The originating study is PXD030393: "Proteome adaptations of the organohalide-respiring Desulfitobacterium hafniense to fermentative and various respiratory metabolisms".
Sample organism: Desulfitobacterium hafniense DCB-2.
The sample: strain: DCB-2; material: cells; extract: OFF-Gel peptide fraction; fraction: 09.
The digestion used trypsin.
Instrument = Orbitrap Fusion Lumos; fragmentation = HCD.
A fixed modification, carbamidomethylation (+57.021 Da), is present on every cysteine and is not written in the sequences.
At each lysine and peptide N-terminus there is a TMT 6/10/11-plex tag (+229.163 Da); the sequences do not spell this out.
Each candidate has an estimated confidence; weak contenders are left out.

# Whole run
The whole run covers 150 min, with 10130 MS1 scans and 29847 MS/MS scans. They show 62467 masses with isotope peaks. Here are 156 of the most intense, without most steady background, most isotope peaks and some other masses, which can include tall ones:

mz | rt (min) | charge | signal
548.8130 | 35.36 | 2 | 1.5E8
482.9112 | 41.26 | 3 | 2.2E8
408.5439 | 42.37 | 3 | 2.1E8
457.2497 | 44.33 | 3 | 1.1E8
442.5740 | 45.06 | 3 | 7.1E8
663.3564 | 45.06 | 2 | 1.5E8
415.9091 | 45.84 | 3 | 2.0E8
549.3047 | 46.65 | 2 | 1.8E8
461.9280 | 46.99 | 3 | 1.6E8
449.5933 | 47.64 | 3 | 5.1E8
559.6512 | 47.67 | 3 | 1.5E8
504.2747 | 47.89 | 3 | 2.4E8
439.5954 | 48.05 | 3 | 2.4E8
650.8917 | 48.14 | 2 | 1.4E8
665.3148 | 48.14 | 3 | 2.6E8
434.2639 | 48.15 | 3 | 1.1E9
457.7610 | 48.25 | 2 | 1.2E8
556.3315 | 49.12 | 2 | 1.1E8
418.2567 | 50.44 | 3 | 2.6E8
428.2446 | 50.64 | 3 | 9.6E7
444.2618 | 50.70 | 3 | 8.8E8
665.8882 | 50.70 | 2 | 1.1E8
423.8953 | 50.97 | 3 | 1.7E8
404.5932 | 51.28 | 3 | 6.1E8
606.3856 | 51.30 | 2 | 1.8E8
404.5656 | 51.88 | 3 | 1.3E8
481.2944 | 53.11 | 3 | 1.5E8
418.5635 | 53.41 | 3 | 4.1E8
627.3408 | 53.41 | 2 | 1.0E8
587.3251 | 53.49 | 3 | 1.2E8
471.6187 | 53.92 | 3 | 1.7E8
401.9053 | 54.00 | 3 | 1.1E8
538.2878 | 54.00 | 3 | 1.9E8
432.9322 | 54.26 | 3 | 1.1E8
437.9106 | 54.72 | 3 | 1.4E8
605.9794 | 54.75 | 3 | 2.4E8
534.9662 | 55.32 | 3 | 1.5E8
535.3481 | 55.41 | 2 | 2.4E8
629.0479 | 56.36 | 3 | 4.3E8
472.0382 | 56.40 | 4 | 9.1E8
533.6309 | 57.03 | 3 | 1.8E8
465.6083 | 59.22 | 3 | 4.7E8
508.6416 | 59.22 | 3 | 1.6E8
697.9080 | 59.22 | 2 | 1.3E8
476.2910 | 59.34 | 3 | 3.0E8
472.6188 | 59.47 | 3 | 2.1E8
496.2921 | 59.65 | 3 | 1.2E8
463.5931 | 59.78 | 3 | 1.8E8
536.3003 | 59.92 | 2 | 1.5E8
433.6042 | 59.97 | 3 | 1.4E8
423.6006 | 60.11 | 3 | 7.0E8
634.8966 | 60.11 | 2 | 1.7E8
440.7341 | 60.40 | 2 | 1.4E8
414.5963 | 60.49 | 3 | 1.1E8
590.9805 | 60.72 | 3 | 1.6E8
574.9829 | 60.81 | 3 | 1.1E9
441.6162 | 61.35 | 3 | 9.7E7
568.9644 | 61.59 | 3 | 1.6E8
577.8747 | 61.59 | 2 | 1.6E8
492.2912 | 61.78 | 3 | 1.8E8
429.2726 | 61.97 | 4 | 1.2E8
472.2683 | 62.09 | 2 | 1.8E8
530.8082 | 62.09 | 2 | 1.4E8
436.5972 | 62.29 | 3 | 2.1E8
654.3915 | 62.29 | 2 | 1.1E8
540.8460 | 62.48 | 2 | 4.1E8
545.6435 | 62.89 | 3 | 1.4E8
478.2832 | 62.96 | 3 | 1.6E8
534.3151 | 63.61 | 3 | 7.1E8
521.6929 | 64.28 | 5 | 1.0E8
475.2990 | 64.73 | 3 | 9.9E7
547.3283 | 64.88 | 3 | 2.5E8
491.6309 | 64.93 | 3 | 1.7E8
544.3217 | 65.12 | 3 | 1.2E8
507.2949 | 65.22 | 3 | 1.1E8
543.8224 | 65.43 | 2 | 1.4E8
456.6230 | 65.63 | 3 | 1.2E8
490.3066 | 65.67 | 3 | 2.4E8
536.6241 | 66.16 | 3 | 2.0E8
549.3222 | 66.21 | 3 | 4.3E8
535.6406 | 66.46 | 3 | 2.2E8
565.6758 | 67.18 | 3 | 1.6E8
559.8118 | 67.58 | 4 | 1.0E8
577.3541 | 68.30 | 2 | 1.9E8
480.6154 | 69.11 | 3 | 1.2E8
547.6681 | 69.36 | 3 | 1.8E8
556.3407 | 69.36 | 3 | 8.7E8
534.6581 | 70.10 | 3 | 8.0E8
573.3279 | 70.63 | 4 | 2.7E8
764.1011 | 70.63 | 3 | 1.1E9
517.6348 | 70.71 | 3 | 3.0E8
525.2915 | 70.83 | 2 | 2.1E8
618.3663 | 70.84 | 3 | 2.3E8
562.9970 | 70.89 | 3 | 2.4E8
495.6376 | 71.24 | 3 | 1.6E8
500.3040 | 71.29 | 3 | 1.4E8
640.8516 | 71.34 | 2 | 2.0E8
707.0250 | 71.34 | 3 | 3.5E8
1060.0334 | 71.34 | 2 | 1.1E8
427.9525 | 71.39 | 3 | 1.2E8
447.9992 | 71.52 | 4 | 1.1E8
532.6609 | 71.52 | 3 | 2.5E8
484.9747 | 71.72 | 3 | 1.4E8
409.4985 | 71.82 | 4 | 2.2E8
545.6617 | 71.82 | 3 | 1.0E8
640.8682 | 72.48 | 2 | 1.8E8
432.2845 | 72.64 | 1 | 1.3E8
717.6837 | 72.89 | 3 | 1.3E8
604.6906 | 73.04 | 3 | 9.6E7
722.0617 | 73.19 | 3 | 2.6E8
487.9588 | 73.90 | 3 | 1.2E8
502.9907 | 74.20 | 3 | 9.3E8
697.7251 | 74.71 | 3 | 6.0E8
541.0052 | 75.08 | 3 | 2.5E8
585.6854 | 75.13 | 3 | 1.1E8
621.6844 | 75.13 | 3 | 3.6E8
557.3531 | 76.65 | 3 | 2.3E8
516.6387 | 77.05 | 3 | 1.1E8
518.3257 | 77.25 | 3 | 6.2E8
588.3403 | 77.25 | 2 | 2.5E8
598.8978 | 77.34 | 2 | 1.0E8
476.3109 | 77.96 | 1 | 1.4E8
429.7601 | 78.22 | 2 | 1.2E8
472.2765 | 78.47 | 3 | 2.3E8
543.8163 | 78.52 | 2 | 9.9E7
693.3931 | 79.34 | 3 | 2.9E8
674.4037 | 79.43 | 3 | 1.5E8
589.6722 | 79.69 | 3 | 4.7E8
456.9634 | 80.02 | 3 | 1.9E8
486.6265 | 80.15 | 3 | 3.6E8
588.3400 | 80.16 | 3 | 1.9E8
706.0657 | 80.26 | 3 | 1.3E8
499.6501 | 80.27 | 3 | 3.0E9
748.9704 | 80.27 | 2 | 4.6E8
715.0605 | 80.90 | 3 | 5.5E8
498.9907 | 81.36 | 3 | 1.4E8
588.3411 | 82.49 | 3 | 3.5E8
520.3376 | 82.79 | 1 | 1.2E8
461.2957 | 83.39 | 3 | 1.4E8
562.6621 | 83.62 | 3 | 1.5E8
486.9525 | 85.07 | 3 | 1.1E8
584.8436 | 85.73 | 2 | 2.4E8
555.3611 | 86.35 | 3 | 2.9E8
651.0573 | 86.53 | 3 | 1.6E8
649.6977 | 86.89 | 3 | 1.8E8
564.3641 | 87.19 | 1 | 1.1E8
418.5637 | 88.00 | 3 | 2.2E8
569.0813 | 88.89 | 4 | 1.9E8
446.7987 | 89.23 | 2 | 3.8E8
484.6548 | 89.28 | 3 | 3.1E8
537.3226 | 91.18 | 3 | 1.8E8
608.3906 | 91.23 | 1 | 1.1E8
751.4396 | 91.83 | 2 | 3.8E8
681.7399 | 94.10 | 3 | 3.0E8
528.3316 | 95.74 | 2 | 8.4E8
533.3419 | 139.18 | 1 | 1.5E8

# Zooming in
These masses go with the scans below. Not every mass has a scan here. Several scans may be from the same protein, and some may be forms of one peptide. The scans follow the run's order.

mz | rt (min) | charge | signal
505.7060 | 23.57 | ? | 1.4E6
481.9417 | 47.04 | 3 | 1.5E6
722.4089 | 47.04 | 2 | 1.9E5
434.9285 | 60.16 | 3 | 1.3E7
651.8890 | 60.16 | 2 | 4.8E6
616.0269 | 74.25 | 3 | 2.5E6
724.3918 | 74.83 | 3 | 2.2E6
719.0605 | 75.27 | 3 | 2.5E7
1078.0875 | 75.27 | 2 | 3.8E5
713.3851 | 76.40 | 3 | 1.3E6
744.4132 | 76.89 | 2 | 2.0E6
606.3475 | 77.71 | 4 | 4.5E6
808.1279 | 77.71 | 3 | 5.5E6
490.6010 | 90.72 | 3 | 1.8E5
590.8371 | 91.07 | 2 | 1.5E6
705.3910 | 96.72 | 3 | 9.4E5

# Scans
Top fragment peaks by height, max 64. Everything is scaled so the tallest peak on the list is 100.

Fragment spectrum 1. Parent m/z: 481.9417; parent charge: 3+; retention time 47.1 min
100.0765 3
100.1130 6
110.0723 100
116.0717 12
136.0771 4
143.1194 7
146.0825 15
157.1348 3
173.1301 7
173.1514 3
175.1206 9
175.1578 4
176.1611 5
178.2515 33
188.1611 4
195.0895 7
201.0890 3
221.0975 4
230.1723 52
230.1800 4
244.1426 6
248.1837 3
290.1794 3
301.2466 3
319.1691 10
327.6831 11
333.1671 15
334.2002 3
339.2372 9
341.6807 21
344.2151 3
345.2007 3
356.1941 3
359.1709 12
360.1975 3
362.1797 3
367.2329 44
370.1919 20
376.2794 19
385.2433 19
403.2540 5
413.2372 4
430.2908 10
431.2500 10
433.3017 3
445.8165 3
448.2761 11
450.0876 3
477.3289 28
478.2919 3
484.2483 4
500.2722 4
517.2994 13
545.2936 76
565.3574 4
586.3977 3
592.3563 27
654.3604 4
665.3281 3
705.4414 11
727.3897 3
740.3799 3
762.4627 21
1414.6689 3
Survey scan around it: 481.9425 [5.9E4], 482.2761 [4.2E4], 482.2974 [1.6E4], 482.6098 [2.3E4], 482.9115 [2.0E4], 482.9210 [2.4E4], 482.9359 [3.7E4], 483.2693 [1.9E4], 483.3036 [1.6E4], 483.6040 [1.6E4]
Assignments: y1 at 376.2794, y2 at 477.3289, y3 at 592.3563, y4 at 705.4414, y5 at 762.4627, b2 at 344.2151, b3 at 431.2500, b4 at 545.2936, b5^2+ at 341.6807, b6^2+ at 370.1919, b8^2+ at 484.2483, b3-H2O at 413.2372, b5-NH3 at 665.3281, b5-NH3^2+ at 333.1671, a3 at 403.2540, a4 at 517.2994, internal HG at 195.0895, imm H at 110.0723, intact tag at 230.1723
Rank 1: GGSNHGIDTK
Reliability: near certain, 99%
Protein: Fumarate reductase/succinate dehydrogenase flavoprotein domain protein (Dhaf_1779, B8FQD5)

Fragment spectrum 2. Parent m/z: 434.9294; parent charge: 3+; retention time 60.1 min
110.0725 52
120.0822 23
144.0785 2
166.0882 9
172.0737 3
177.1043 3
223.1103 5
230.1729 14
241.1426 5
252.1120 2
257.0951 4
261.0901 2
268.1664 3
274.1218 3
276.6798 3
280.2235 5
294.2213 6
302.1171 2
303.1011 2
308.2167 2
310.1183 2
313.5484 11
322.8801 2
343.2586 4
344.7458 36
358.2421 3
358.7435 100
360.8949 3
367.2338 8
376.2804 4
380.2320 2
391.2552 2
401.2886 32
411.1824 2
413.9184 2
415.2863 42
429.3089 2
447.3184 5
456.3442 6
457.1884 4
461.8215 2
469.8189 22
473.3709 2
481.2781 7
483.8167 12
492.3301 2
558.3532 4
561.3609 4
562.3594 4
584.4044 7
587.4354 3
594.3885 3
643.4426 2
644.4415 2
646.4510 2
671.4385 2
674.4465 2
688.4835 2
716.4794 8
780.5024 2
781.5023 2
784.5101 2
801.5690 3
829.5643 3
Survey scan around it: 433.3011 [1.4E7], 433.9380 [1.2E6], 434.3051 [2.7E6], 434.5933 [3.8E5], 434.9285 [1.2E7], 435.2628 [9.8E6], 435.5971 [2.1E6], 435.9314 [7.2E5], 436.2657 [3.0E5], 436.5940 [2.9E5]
Assignments: y1 at 166.0882, y2 at 223.1103, b1 at 587.4354, b1^2+ at 294.2213, b2 at 716.4794, b2^2+ at 358.7435, b3 at 829.5643, b3^2+ at 415.2863, b4^2+ at 483.8167, y4-NH3 at 457.1884, a2 at 688.4835, a3 at 801.5690, internal NG-CO at 144.0785, internal NG at 172.0737, internal HN at 252.1120, imm H at 110.0725, imm F at 120.0822, intact tag at 230.1729
Rank 1: KEIHNGF
Reliability: very likely, 95%
Protein: Histone deacetylase superfamily (Dhaf_2733, B8FWE7)

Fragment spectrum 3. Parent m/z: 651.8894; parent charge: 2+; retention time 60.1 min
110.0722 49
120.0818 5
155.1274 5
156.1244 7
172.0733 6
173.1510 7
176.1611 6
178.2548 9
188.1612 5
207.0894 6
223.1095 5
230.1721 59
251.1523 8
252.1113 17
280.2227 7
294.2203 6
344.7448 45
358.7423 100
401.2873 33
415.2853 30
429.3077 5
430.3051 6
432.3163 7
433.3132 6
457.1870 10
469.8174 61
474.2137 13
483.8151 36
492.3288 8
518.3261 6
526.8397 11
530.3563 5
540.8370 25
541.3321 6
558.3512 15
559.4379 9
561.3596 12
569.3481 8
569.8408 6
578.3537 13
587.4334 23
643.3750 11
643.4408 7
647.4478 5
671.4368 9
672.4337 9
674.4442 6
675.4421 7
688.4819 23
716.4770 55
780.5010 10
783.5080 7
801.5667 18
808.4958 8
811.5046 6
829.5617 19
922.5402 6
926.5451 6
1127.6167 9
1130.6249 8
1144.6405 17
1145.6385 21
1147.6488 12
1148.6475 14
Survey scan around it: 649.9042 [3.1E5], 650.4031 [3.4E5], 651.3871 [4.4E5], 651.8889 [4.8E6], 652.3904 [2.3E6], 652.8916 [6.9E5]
Same neutral mass as scan 2, in a different charge state and at about the same time. Shared peaks include that scan's b1, b2, b3, b4^2+ and y2.
Assignments: y2 at 223.1095, y4 at 474.2137, b1 at 587.4334, b2 at 716.4770, b3 at 829.5617, b4^2+ at 483.8151, b5^2+ at 540.8370, b6^2+ at 569.3481, y4-NH3 at 457.1870, a1 at 559.4379, a2 at 688.4819, a3 at 801.5667, p-NH3^2+ at 643.3750, imm H at 110.0722, imm F at 120.0818, intact tag at 230.1721
Rank 1: KEIHNGF
Reliability: near certain, 98%
Protein: Histone deacetylase superfamily (Dhaf_2733, B8FWE7)

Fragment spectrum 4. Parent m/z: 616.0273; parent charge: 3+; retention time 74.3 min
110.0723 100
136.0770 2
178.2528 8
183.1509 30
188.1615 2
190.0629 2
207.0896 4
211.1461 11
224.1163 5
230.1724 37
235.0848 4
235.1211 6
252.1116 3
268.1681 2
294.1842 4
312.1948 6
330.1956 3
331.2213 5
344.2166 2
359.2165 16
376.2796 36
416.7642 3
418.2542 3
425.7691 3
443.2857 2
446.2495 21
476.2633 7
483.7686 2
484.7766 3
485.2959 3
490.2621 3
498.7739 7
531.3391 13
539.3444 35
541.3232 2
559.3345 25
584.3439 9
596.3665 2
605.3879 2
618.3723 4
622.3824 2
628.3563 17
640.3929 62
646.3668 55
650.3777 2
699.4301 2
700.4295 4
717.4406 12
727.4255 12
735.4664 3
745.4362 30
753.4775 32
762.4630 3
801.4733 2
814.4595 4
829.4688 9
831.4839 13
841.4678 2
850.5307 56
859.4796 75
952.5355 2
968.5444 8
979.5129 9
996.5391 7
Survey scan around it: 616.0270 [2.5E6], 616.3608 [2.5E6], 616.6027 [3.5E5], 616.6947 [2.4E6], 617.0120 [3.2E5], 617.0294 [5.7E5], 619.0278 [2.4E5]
Assignments: y1 at 376.2796, y2 at 539.3444, y3 at 640.3929, y4 at 753.4775, y5 at 850.5307, y5^2+ at 425.7691, b1 at 359.2165, b2 at 446.2495, b3 at 559.3345, b4 at 646.3668, b5 at 745.4362, b6 at 859.4796, b7 at 996.5391, b7^2+ at 498.7739, y3-H2O at 622.3824, y4-H2O at 735.4664, y5-H2O^2+ at 416.7642, y6-H2O^2+ at 485.2959, b3-H2O at 541.3232, b4-H2O at 628.3563, b5-H2O at 727.4255, b6-H2O at 841.4678, b7-NH3 at 979.5129, b7-NH3^2+ at 490.2621, a1 at 331.2213, a2 at 418.2542, a3 at 531.3391, a4 at 618.3723, a5 at 717.4406, a6 at 831.4839, a7 at 968.5444, internal PL-CO at 183.1509, internal PL at 211.1461, internal NH-CO at 224.1163, internal HP at 235.1211, internal NH at 252.1116, internal PLT-H2O at 294.1842, internal PLT at 312.1948, imm H at 110.0723, imm Y at 136.0770, intact tag at 230.1724
Rank 1: Q(+0.98)SISVNHPLTYK
Reliability: near certain, 99%
Protein: ResB family protein (Dhaf_3358, B8G2M6)

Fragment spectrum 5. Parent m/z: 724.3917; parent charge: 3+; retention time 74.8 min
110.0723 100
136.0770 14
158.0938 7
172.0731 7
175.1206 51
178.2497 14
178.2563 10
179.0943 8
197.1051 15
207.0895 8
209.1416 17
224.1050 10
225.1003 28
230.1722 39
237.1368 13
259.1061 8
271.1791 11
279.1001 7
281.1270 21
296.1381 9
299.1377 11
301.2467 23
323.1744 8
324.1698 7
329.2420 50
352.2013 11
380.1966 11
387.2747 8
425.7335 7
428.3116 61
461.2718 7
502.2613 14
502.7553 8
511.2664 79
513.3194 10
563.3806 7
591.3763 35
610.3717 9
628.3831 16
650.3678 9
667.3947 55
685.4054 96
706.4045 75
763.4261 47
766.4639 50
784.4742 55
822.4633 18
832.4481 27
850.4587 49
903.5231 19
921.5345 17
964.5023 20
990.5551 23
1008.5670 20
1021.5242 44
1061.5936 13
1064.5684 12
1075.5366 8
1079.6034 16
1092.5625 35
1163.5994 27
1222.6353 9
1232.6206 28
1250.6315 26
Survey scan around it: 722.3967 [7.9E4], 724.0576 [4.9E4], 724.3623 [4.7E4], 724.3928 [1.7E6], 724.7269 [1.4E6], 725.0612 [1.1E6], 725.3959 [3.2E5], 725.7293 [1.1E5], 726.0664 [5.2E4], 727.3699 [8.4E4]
Assignments: y1 at 175.1206, y3 at 387.2747, y5 at 628.3831, y6 at 685.4054, y7 at 784.4742, y8 at 921.5345, y8^2+ at 461.2718, y9 at 1008.5670, y10 at 1079.6034, b1 at 329.2420, b2 at 428.3116, b3 at 591.3763, b4 at 706.4045, b5 at 763.4261, b6 at 850.4587, b7 at 964.5023, b8 at 1021.5242, b9 at 1092.5625, b10 at 1163.5994, b11 at 1250.6315, y1-NH3 at 158.0938, y2-NH3 at 271.1791, y9-H2O at 990.5551, y10-H2O at 1061.5936, b6-H2O at 832.4481, b9-NH3 at 1075.5366, b11-H2O at 1232.6206, a1 at 301.2467, a3 at 563.3806, a6 at 822.4633, a9 at 1064.5684, a11 at 1222.6353, internal NG at 172.0731, internal SH-CO at 197.1051, internal SH-H2O at 207.0895, internal HV-CO at 209.1416, internal SH at 225.1003, internal HV at 237.1368, internal GSN at 259.1061, internal YD at 279.1001, internal ASH at 296.1381, internal GP(+15.99)Q at 299.1377, internal SHV at 324.1698, imm H at 110.0723, imm Y at 136.0770, intact tag at 230.1722
Rank 1: VVYDGSNGAASHVGP(+15.99)QVLR
Reliability: likely, 70%
Lower-ranked matches: something else (long shot, 30%)
Protein: Phosphoglucosamine mutase (glmM, Q24NW7), if the peptide is right

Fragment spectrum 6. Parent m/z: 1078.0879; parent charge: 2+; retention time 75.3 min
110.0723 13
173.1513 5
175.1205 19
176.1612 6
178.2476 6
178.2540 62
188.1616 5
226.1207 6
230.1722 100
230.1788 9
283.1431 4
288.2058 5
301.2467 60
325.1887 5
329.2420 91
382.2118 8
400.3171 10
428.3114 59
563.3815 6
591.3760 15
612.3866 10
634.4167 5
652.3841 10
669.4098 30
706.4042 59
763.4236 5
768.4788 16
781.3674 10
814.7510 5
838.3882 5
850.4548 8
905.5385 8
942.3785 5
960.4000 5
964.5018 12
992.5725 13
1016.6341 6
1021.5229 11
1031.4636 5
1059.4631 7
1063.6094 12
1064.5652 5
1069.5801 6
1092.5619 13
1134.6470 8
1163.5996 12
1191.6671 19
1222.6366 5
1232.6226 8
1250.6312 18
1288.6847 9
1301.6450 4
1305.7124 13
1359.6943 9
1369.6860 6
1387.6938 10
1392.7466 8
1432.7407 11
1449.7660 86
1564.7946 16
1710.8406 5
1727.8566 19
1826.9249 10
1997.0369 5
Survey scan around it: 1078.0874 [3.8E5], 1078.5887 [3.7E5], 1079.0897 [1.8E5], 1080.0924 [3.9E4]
Assignments: y1 at 175.1205, y2 at 288.2058, y5 at 612.3866, y6 at 669.4098, y7 at 768.4788, y8 at 905.5385, y9 at 992.5725, y10 at 1063.6094, y11 at 1134.6470, y12 at 1191.6671, y13 at 1305.7124, y14 at 1392.7466, y15 at 1449.7660, y16 at 1564.7946, y17 at 1727.8566, y18 at 1826.9249, b1 at 329.2420, b2 at 428.3114, b3 at 591.3760, b4 at 706.4042, b5 at 763.4236, b6 at 850.4548, b7 at 964.5018, b8 at 1021.5229, b9 at 1092.5619, b10 at 1163.5996, b11 at 1250.6312, b12 at 1387.6938, y6-NH3 at 652.3841, y13-NH3 at 1288.6847, y15-NH3 at 1432.7407, y17-NH3 at 1710.8406, b11-H2O at 1232.6226, b12-H2O at 1369.6860, a1 at 301.2467, a2 at 400.3171, a3 at 563.3815, a9 at 1064.5652, a11 at 1222.6366, a12 at 1359.6943, p-NH3^2+ at 1069.5801, internal PQ at 226.1207, internal GPQ at 283.1431, internal PQV at 325.1887, internal VGPQ at 382.2118, imm H at 110.0723, intact tag at 230.1722
Rank 1: VVYDGSNGAASHVGPQVLR
Reliability: near certain, 99%
Protein: Phosphoglucosamine mutase (glmM, Q24NW7)

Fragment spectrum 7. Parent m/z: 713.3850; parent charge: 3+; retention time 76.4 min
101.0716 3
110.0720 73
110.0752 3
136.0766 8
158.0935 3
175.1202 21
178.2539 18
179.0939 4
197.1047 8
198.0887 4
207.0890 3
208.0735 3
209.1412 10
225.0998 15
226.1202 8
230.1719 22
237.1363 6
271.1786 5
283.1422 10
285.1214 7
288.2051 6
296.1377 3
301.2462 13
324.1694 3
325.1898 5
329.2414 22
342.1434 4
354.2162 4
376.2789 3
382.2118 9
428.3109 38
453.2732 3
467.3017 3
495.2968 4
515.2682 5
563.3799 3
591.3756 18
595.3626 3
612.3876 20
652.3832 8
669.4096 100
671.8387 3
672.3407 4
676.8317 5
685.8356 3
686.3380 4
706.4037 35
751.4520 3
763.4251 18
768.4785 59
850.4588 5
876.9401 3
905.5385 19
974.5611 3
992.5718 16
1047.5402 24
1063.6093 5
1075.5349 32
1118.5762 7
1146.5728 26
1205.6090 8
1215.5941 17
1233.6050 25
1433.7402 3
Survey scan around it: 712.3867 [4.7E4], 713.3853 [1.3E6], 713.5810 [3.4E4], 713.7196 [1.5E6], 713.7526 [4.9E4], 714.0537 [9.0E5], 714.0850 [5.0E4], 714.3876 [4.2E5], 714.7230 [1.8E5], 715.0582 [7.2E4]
Against scan 6, this peptide measures about 17.03 Da lighter. Recurring here: scan 6's y1, y2, y5, y6, y7, y8, y9 and y10. Moved by the same mass: scan 6's b9 to 1075.5349, b10 to 1146.5728, b11 to 1233.6050.
Assignments: y1 at 175.1202, y2 at 288.2051, y5 at 612.3876, y6 at 669.4096, y7 at 768.4785, y8 at 905.5385, y8^2+ at 453.2732, y9 at 992.5718, y10 at 1063.6093, b1 at 329.2414, b2 at 428.3109, b3 at 591.3756, b4 at 706.4037, b5 at 763.4251, b6 at 850.4588, b9 at 1075.5349, b10 at 1146.5728, b11 at 1233.6050, b12^2+ at 685.8356, y1-NH3 at 158.0935, y2-NH3 at 271.1786, y5-NH3 at 595.3626, y6-NH3 at 652.3832, y7-NH3 at 751.4520, y9-H2O at 974.5611, b11-H2O at 1215.5941, b12-H2O^2+ at 676.8317, a1 at 301.2462, a3 at 563.3799, a9 at 1047.5402, a10 at 1118.5762, a11 at 1205.6090, internal SH-CO at 197.1047, internal SH-H2O at 207.0890, internal HV-CO at 209.1412, internal SH at 225.0998, internal PQ at 226.1202, internal HV at 237.1363, internal GPQ at 283.1422, internal ASH at 296.1377, internal SHV at 324.1694, internal PQV at 325.1898, internal VGPQ at 382.2118, imm Q at 101.0716, imm H at 110.0720, imm Y at 136.0766, intact tag at 230.1719, b12^2+ 13C at 686.3380
Rank 1: VVYDGSN(-17.03)GAASHVGPQVLR
Reliability: likely, 70%
Lower-ranked matches: something else (long shot, 30%)
Protein: Phosphoglucosamine mutase (glmM, Q24NW7), if the peptide is right

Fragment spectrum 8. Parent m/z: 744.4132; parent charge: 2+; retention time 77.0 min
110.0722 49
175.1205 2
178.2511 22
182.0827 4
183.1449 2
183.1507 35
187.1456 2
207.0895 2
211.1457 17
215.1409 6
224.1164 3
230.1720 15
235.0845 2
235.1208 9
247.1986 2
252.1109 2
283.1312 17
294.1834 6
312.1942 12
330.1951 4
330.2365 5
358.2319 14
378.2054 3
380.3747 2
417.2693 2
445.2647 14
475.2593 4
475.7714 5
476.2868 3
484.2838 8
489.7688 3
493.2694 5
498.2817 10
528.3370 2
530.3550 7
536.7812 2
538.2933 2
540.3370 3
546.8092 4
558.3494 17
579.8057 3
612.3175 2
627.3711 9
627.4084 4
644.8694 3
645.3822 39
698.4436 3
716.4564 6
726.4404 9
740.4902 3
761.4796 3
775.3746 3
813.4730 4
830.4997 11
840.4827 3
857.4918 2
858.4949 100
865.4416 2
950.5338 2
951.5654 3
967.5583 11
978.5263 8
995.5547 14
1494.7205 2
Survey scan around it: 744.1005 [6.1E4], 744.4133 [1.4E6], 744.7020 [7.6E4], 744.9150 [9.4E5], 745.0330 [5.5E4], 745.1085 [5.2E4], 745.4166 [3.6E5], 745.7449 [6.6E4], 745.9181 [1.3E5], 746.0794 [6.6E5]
Assignments: y1 at 182.0827, y2 at 283.1312, y4 at 493.2694, b1 at 358.2319, b2 at 445.2647, b3 at 558.3494, b4 at 645.3822, b6 at 858.4949, b7 at 995.5547, b7^2+ at 498.2817, b8^2+ at 546.8092, y3-H2O at 378.2054, y4-H2O at 475.2593, y5-H2O at 612.3175, b3-H2O at 540.3370, b4-H2O at 627.3711, b5-H2O at 726.4404, b6-H2O at 840.4827, b7-NH3 at 978.5263, b7-NH3^2+ at 489.7688, b8-NH3^2+ at 538.2933, b10-H2O^2+ at 644.8694, a1 at 330.2365, a2 at 417.2693, a3 at 530.3550, a6 at 830.4997, a7 at 967.5583, internal PL-CO at 183.1507, internal LT-CO at 187.1456, internal PL at 211.1457, internal LT at 215.1409, internal NH-CO at 224.1164, internal HP at 235.1208, internal NH at 252.1109, internal PLT-H2O at 294.1834, internal PLT at 312.1942, imm H at 110.0722, intact tag at 230.1720
Rank 1: QSISVNHPLTY
Reliability: near certain, 99%
Protein: ResB family protein (Dhaf_3358, B8G2M6)

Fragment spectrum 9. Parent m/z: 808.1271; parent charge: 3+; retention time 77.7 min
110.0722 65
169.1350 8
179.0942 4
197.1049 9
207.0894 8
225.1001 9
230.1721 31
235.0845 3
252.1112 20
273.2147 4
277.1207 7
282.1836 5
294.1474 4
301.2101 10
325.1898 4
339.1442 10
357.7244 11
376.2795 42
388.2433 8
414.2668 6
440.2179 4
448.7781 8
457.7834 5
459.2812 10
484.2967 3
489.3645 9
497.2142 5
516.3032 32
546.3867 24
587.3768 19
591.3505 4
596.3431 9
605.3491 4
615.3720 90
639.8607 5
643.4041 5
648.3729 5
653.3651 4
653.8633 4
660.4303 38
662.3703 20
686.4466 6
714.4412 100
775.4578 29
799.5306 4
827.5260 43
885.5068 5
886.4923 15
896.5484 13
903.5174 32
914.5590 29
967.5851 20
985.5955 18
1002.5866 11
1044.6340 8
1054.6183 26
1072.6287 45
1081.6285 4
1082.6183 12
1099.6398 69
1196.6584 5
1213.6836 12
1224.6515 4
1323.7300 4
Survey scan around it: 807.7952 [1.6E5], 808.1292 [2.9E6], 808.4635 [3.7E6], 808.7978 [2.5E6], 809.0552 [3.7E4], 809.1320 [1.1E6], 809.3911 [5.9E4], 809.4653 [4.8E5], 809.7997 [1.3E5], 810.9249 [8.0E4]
Assignments: y1 at 376.2795, y2 at 489.3645, y3 at 546.3867, y4 at 660.4303, y5 at 775.4578, y6 at 903.5174, y7 at 1002.5866, y8 at 1099.6398, y9 at 1213.6836, b1 at 301.2101, b2 at 388.2433, b3 at 459.2812, b4 at 516.3032, b5 at 615.3720, b6 at 714.4412, b7 at 827.5260, b8 at 914.5590, b9 at 985.5955, b10 at 1072.6287, b11^2+ at 605.3491, b12 at 1323.7300, b12^2+ at 662.3703, y4-NH3 at 643.4041, y6-H2O at 885.5068, y6-NH3 at 886.4923, y8-H2O at 1081.6285, y8-NH3 at 1082.6183, y9-NH3 at 1196.6584, b8-H2O at 896.5484, b9-H2O at 967.5851, b10-H2O at 1054.6183, b11-H2O^2+ at 596.3431, b12-H2O^2+ at 653.3651, b12-NH3^2+ at 653.8633, a1 at 273.2147, a5 at 587.3768, a6 at 686.4466, a7 at 799.5306, a10 at 1044.6340, internal SH-CO at 197.1049, internal SH-H2O at 207.0894, internal SH at 225.1001, internal HN at 252.1112, internal PVQ at 325.1898, internal SHN at 339.1442, internal PVQD at 440.2179, imm H at 110.0722, intact tag at 230.1721
Rank 1: ASAGVVISASHNPVQDNGIK
Reliability: near certain, 99%
Protein: Phosphoglucosamine mutase (glmM, Q24NW7)

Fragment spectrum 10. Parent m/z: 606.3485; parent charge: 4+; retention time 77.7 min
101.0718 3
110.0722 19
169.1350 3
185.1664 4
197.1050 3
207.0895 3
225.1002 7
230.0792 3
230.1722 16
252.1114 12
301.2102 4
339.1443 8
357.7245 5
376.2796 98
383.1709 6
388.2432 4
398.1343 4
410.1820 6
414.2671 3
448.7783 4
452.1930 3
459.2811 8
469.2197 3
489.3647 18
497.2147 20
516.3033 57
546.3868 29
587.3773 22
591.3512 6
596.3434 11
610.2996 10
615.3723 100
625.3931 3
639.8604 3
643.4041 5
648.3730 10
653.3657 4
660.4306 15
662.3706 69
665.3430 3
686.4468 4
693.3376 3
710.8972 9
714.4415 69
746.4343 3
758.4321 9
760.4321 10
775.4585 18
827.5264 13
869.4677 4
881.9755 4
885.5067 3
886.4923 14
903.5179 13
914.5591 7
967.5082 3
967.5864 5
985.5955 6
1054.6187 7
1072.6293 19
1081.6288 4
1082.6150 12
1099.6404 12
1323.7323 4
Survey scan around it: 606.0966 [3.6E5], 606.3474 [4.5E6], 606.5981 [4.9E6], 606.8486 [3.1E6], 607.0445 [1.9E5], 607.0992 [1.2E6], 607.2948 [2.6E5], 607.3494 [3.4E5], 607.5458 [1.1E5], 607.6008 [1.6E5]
The same neutral mass as scan 9, at another charge and at about the same time. Recurring here: that scan's b12^2+, y1, y2, y3, y4, y5, y6 and y8.
Assignments: y1 at 376.2796, y2 at 489.3647, y3 at 546.3868, y4 at 660.4306, y5 at 775.4585, y6 at 903.5179, y8 at 1099.6404, b1 at 301.2102, b2 at 388.2432, b3 at 459.2811, b4 at 516.3033, b5 at 615.3723, b6 at 714.4415, b7 at 827.5264, b8 at 914.5591, b9 at 985.5955, b10 at 1072.6293, b12 at 1323.7323, b12^2+ at 662.3706, b13^2+ at 710.8972, b14^2+ at 760.4321, b16^2+ at 881.9755, b18^2+ at 967.5082, y4-NH3 at 643.4041, y5-NH3 at 758.4321, y6-H2O at 885.5067, y6-NH3 at 886.4923, y8-H2O at 1081.6288, y8-NH3 at 1082.6150, b9-H2O at 967.5864, b10-H2O at 1054.6187, b11-H2O^2+ at 596.3434, b12-H2O^2+ at 653.3657, a5 at 587.3773, a6 at 686.4468, internal SH-CO at 197.1050, internal SH-H2O at 207.0895, internal SH at 225.1002, internal DN at 230.0792, internal HN at 252.1114, internal SHN at 339.1443, internal SASH at 383.1709, internal ASHN at 410.1820, imm Q at 101.0718, imm H at 110.0722, intact tag at 230.1722
Rank 1: ASAGVVISASHNPVQDNGIK
Reliability: near certain, 99%
Protein: Phosphoglucosamine mutase (glmM, Q24NW7)

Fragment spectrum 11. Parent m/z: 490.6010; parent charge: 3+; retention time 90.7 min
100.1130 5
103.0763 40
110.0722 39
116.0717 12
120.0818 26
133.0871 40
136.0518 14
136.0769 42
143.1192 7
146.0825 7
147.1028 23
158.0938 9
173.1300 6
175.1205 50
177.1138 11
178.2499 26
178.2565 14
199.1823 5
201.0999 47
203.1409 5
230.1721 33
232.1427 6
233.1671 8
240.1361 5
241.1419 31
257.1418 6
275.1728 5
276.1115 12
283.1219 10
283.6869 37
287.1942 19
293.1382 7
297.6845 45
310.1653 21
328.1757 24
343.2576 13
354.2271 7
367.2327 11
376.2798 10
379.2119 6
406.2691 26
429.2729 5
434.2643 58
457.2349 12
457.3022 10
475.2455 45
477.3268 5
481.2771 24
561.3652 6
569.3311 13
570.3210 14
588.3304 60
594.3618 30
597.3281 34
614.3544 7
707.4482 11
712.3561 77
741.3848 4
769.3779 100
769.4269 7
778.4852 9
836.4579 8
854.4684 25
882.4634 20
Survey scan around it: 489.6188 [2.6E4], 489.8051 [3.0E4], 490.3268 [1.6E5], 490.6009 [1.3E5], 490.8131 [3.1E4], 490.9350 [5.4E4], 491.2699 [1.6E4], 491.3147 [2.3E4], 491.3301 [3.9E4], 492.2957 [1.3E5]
Assignments: y1 at 175.1205, y2 at 328.1757, y3 at 475.2455, y4 at 588.3304, b1 at 287.1942, b2 at 434.2643, b3 at 597.3281, b4 at 712.3561, b5 at 769.3779, b6 at 882.4634, y1-NH3 at 158.0938, y2-H2O at 310.1653, y3-H2O at 457.2349, y4-H2O at 570.3210, a2 at 406.2691, a3 at 569.3311, a5 at 741.3848, a6 at 854.4684, imm H at 110.0722, imm F at 120.0818, imm Y at 136.0769, intact tag at 230.1721
Rank 1: GFYDGIIFH(+15.99)R
Reliability: very likely, 90%
Protein: Peptidyl-prolyl cis-trans isomerase (Dhaf_2997, B8FYU7)

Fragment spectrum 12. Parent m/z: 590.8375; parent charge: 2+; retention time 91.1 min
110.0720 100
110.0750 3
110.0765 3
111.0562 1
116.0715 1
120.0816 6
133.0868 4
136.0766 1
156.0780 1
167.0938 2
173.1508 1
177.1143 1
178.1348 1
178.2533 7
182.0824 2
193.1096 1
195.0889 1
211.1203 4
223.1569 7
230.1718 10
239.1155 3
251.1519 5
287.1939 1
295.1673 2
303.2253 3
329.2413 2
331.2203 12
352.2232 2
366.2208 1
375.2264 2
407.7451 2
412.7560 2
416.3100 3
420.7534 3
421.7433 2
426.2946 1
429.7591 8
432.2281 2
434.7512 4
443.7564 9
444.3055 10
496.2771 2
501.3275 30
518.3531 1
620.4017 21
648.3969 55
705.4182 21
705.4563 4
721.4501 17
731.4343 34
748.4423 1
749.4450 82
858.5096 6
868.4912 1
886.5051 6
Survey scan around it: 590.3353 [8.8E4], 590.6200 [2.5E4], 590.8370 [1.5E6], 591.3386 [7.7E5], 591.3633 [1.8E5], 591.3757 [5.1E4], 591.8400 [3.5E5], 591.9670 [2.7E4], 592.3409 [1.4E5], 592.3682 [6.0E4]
Assignments: y1 at 182.0824, y2 at 295.1673, y3 at 432.2281, b1 at 331.2203, b2 at 444.3055, b3 at 501.3275, b4 at 648.3969, b5 at 749.4450, b6 at 886.5051, b6^2+ at 443.7564, b2-H2O at 426.2946, b5-H2O at 731.4343, b6-H2O at 868.4912, b6-H2O^2+ at 434.7512, a1 at 303.2253, a2 at 416.3100, a4 at 620.4017, a5 at 721.4501, a6 at 858.5096, internal TH-CO at 211.1203, internal HI-CO at 223.1569, internal TH at 239.1155, internal HI at 251.1519, imm H at 110.0720, imm F at 120.0816, imm Y at 136.0766, intact tag at 230.1718
Rank 1: TLGFTHIY
Reliability: near certain, 99%
Protein: ResB family protein (Dhaf_3358, B8G2M6)

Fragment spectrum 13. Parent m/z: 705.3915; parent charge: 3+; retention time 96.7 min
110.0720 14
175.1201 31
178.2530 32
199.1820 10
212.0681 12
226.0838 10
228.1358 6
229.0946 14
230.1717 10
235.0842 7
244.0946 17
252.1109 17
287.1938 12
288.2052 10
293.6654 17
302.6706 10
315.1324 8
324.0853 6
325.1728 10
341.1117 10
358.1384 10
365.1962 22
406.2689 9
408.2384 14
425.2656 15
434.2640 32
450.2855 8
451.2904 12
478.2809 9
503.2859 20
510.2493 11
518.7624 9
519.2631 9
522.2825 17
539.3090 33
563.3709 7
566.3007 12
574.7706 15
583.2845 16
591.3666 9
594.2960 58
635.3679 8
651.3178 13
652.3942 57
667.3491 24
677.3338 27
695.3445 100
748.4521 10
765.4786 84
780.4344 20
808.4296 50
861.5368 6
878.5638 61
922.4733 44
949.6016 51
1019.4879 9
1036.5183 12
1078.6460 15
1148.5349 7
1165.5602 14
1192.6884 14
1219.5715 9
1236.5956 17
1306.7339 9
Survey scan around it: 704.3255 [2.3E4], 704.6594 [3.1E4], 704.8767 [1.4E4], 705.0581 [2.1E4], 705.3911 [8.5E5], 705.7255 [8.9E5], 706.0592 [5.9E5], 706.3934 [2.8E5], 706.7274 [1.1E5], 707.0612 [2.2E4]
Assignments: y1 at 175.1201, y2 at 288.2052, y3 at 425.2656, y4 at 539.3090, y5 at 652.3942, y6 at 765.4786, y7 at 878.5638, y8 at 949.6016, y9 at 1078.6460, y10 at 1192.6884, y11 at 1306.7339, b1 at 287.1938, b2 at 434.2640, b3 at 594.2960, b4 at 695.3445, b5 at 808.4296, b6 at 922.4733, b7 at 1036.5183, b8 at 1165.5602, b9 at 1236.5956, y3-NH3 at 408.2384, y4-NH3 at 522.2825, y5-NH3 at 635.3679, y6-NH3 at 748.4521, y7-NH3 at 861.5368, b4-H2O at 677.3338, b7-NH3 at 1019.4879, b8-NH3 at 1148.5349, b9-NH3 at 1219.5715, a2 at 406.2689, a3 at 566.3007, a4 at 667.3491, a5 at 780.4344, internal NE-H2O at 226.0838, internal LN at 228.1358, internal NN at 229.0946, internal NE at 244.0946, internal NH at 252.1109, internal NEA at 315.1324, internal NNE at 358.1384, internal INH at 365.1962, internal LINH at 478.2809, imm H at 110.0720, intact tag at 230.1717
Rank 1: GFCTLNNEAILINHLR
Reliability: near certain, 99%
Protein: Histone deacetylase superfamily (Dhaf_2733, B8FWE7)

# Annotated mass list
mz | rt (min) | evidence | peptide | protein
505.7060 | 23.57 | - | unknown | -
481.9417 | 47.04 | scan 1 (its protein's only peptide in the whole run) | GGSNHGIDTK | Fumarate reductase/succinate dehydrogenase flavoprotein domain protein (B8FQD5) (rests on one peptide)
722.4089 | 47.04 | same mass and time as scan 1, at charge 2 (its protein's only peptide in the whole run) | GGSNHGIDTK | Fumarate reductase/succinate dehydrogenase flavoprotein domain protein (B8FQD5) (rests on one peptide)
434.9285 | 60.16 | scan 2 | KEIHNGF | Histone deacetylase superfamily (B8FWE7)
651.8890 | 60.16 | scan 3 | KEIHNGF | Histone deacetylase superfamily (B8FWE7)
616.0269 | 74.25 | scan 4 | Q(+0.98)SISVNHPLTYK | ResB family protein (B8G2M6)
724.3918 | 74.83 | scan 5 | VVYDGSNGAASHVGP(+15.99)QVLR (uncertain) | glmM, if the peptide is right
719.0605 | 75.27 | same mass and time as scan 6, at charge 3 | VVYDGSNGAASHVGPQVLR | glmM
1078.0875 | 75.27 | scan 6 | VVYDGSNGAASHVGPQVLR | glmM
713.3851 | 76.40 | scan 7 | VVYDGSN(-17.03)GAASHVGPQVLR (uncertain) | glmM, if the peptide is right
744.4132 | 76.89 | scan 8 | QSISVNHPLTY | ResB family protein (B8G2M6)
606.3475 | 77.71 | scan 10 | ASAGVVISASHNPVQDNGIK | glmM
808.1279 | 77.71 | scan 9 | ASAGVVISASHNPVQDNGIK | glmM
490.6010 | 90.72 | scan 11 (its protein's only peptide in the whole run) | GFYDGIIFH(+15.99)R | Peptidyl-prolyl cis-trans isomerase (B8FYU7) (rests on one peptide)
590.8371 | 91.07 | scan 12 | TLGFTHIY | ResB family protein (B8G2M6)
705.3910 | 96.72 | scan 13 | GFCTLNNEAILINHLR | Histone deacetylase superfamily (B8FWE7)

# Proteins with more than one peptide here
- Scans 2, 3 and 13: 2 peptides of Histone deacetylase superfamily (Dhaf_2733, B8FWE7). These scans cover residues 93-99 and 118-133 of its 441 residues.
- Scans 4, 8 and 12: 3 peptides of ResB family protein (Dhaf_3358, B8G2M6). These scans cover residues 58-65 and 248-259 of its 434 residues.
- Scans 6, 9 and 10: 2 peptides of Phosphoglucosamine mutase (glmM, Q24NW7). These scans cover residues 91-110 and 175-193 of its 445 residues. Scans 5 and 7 may belong here too.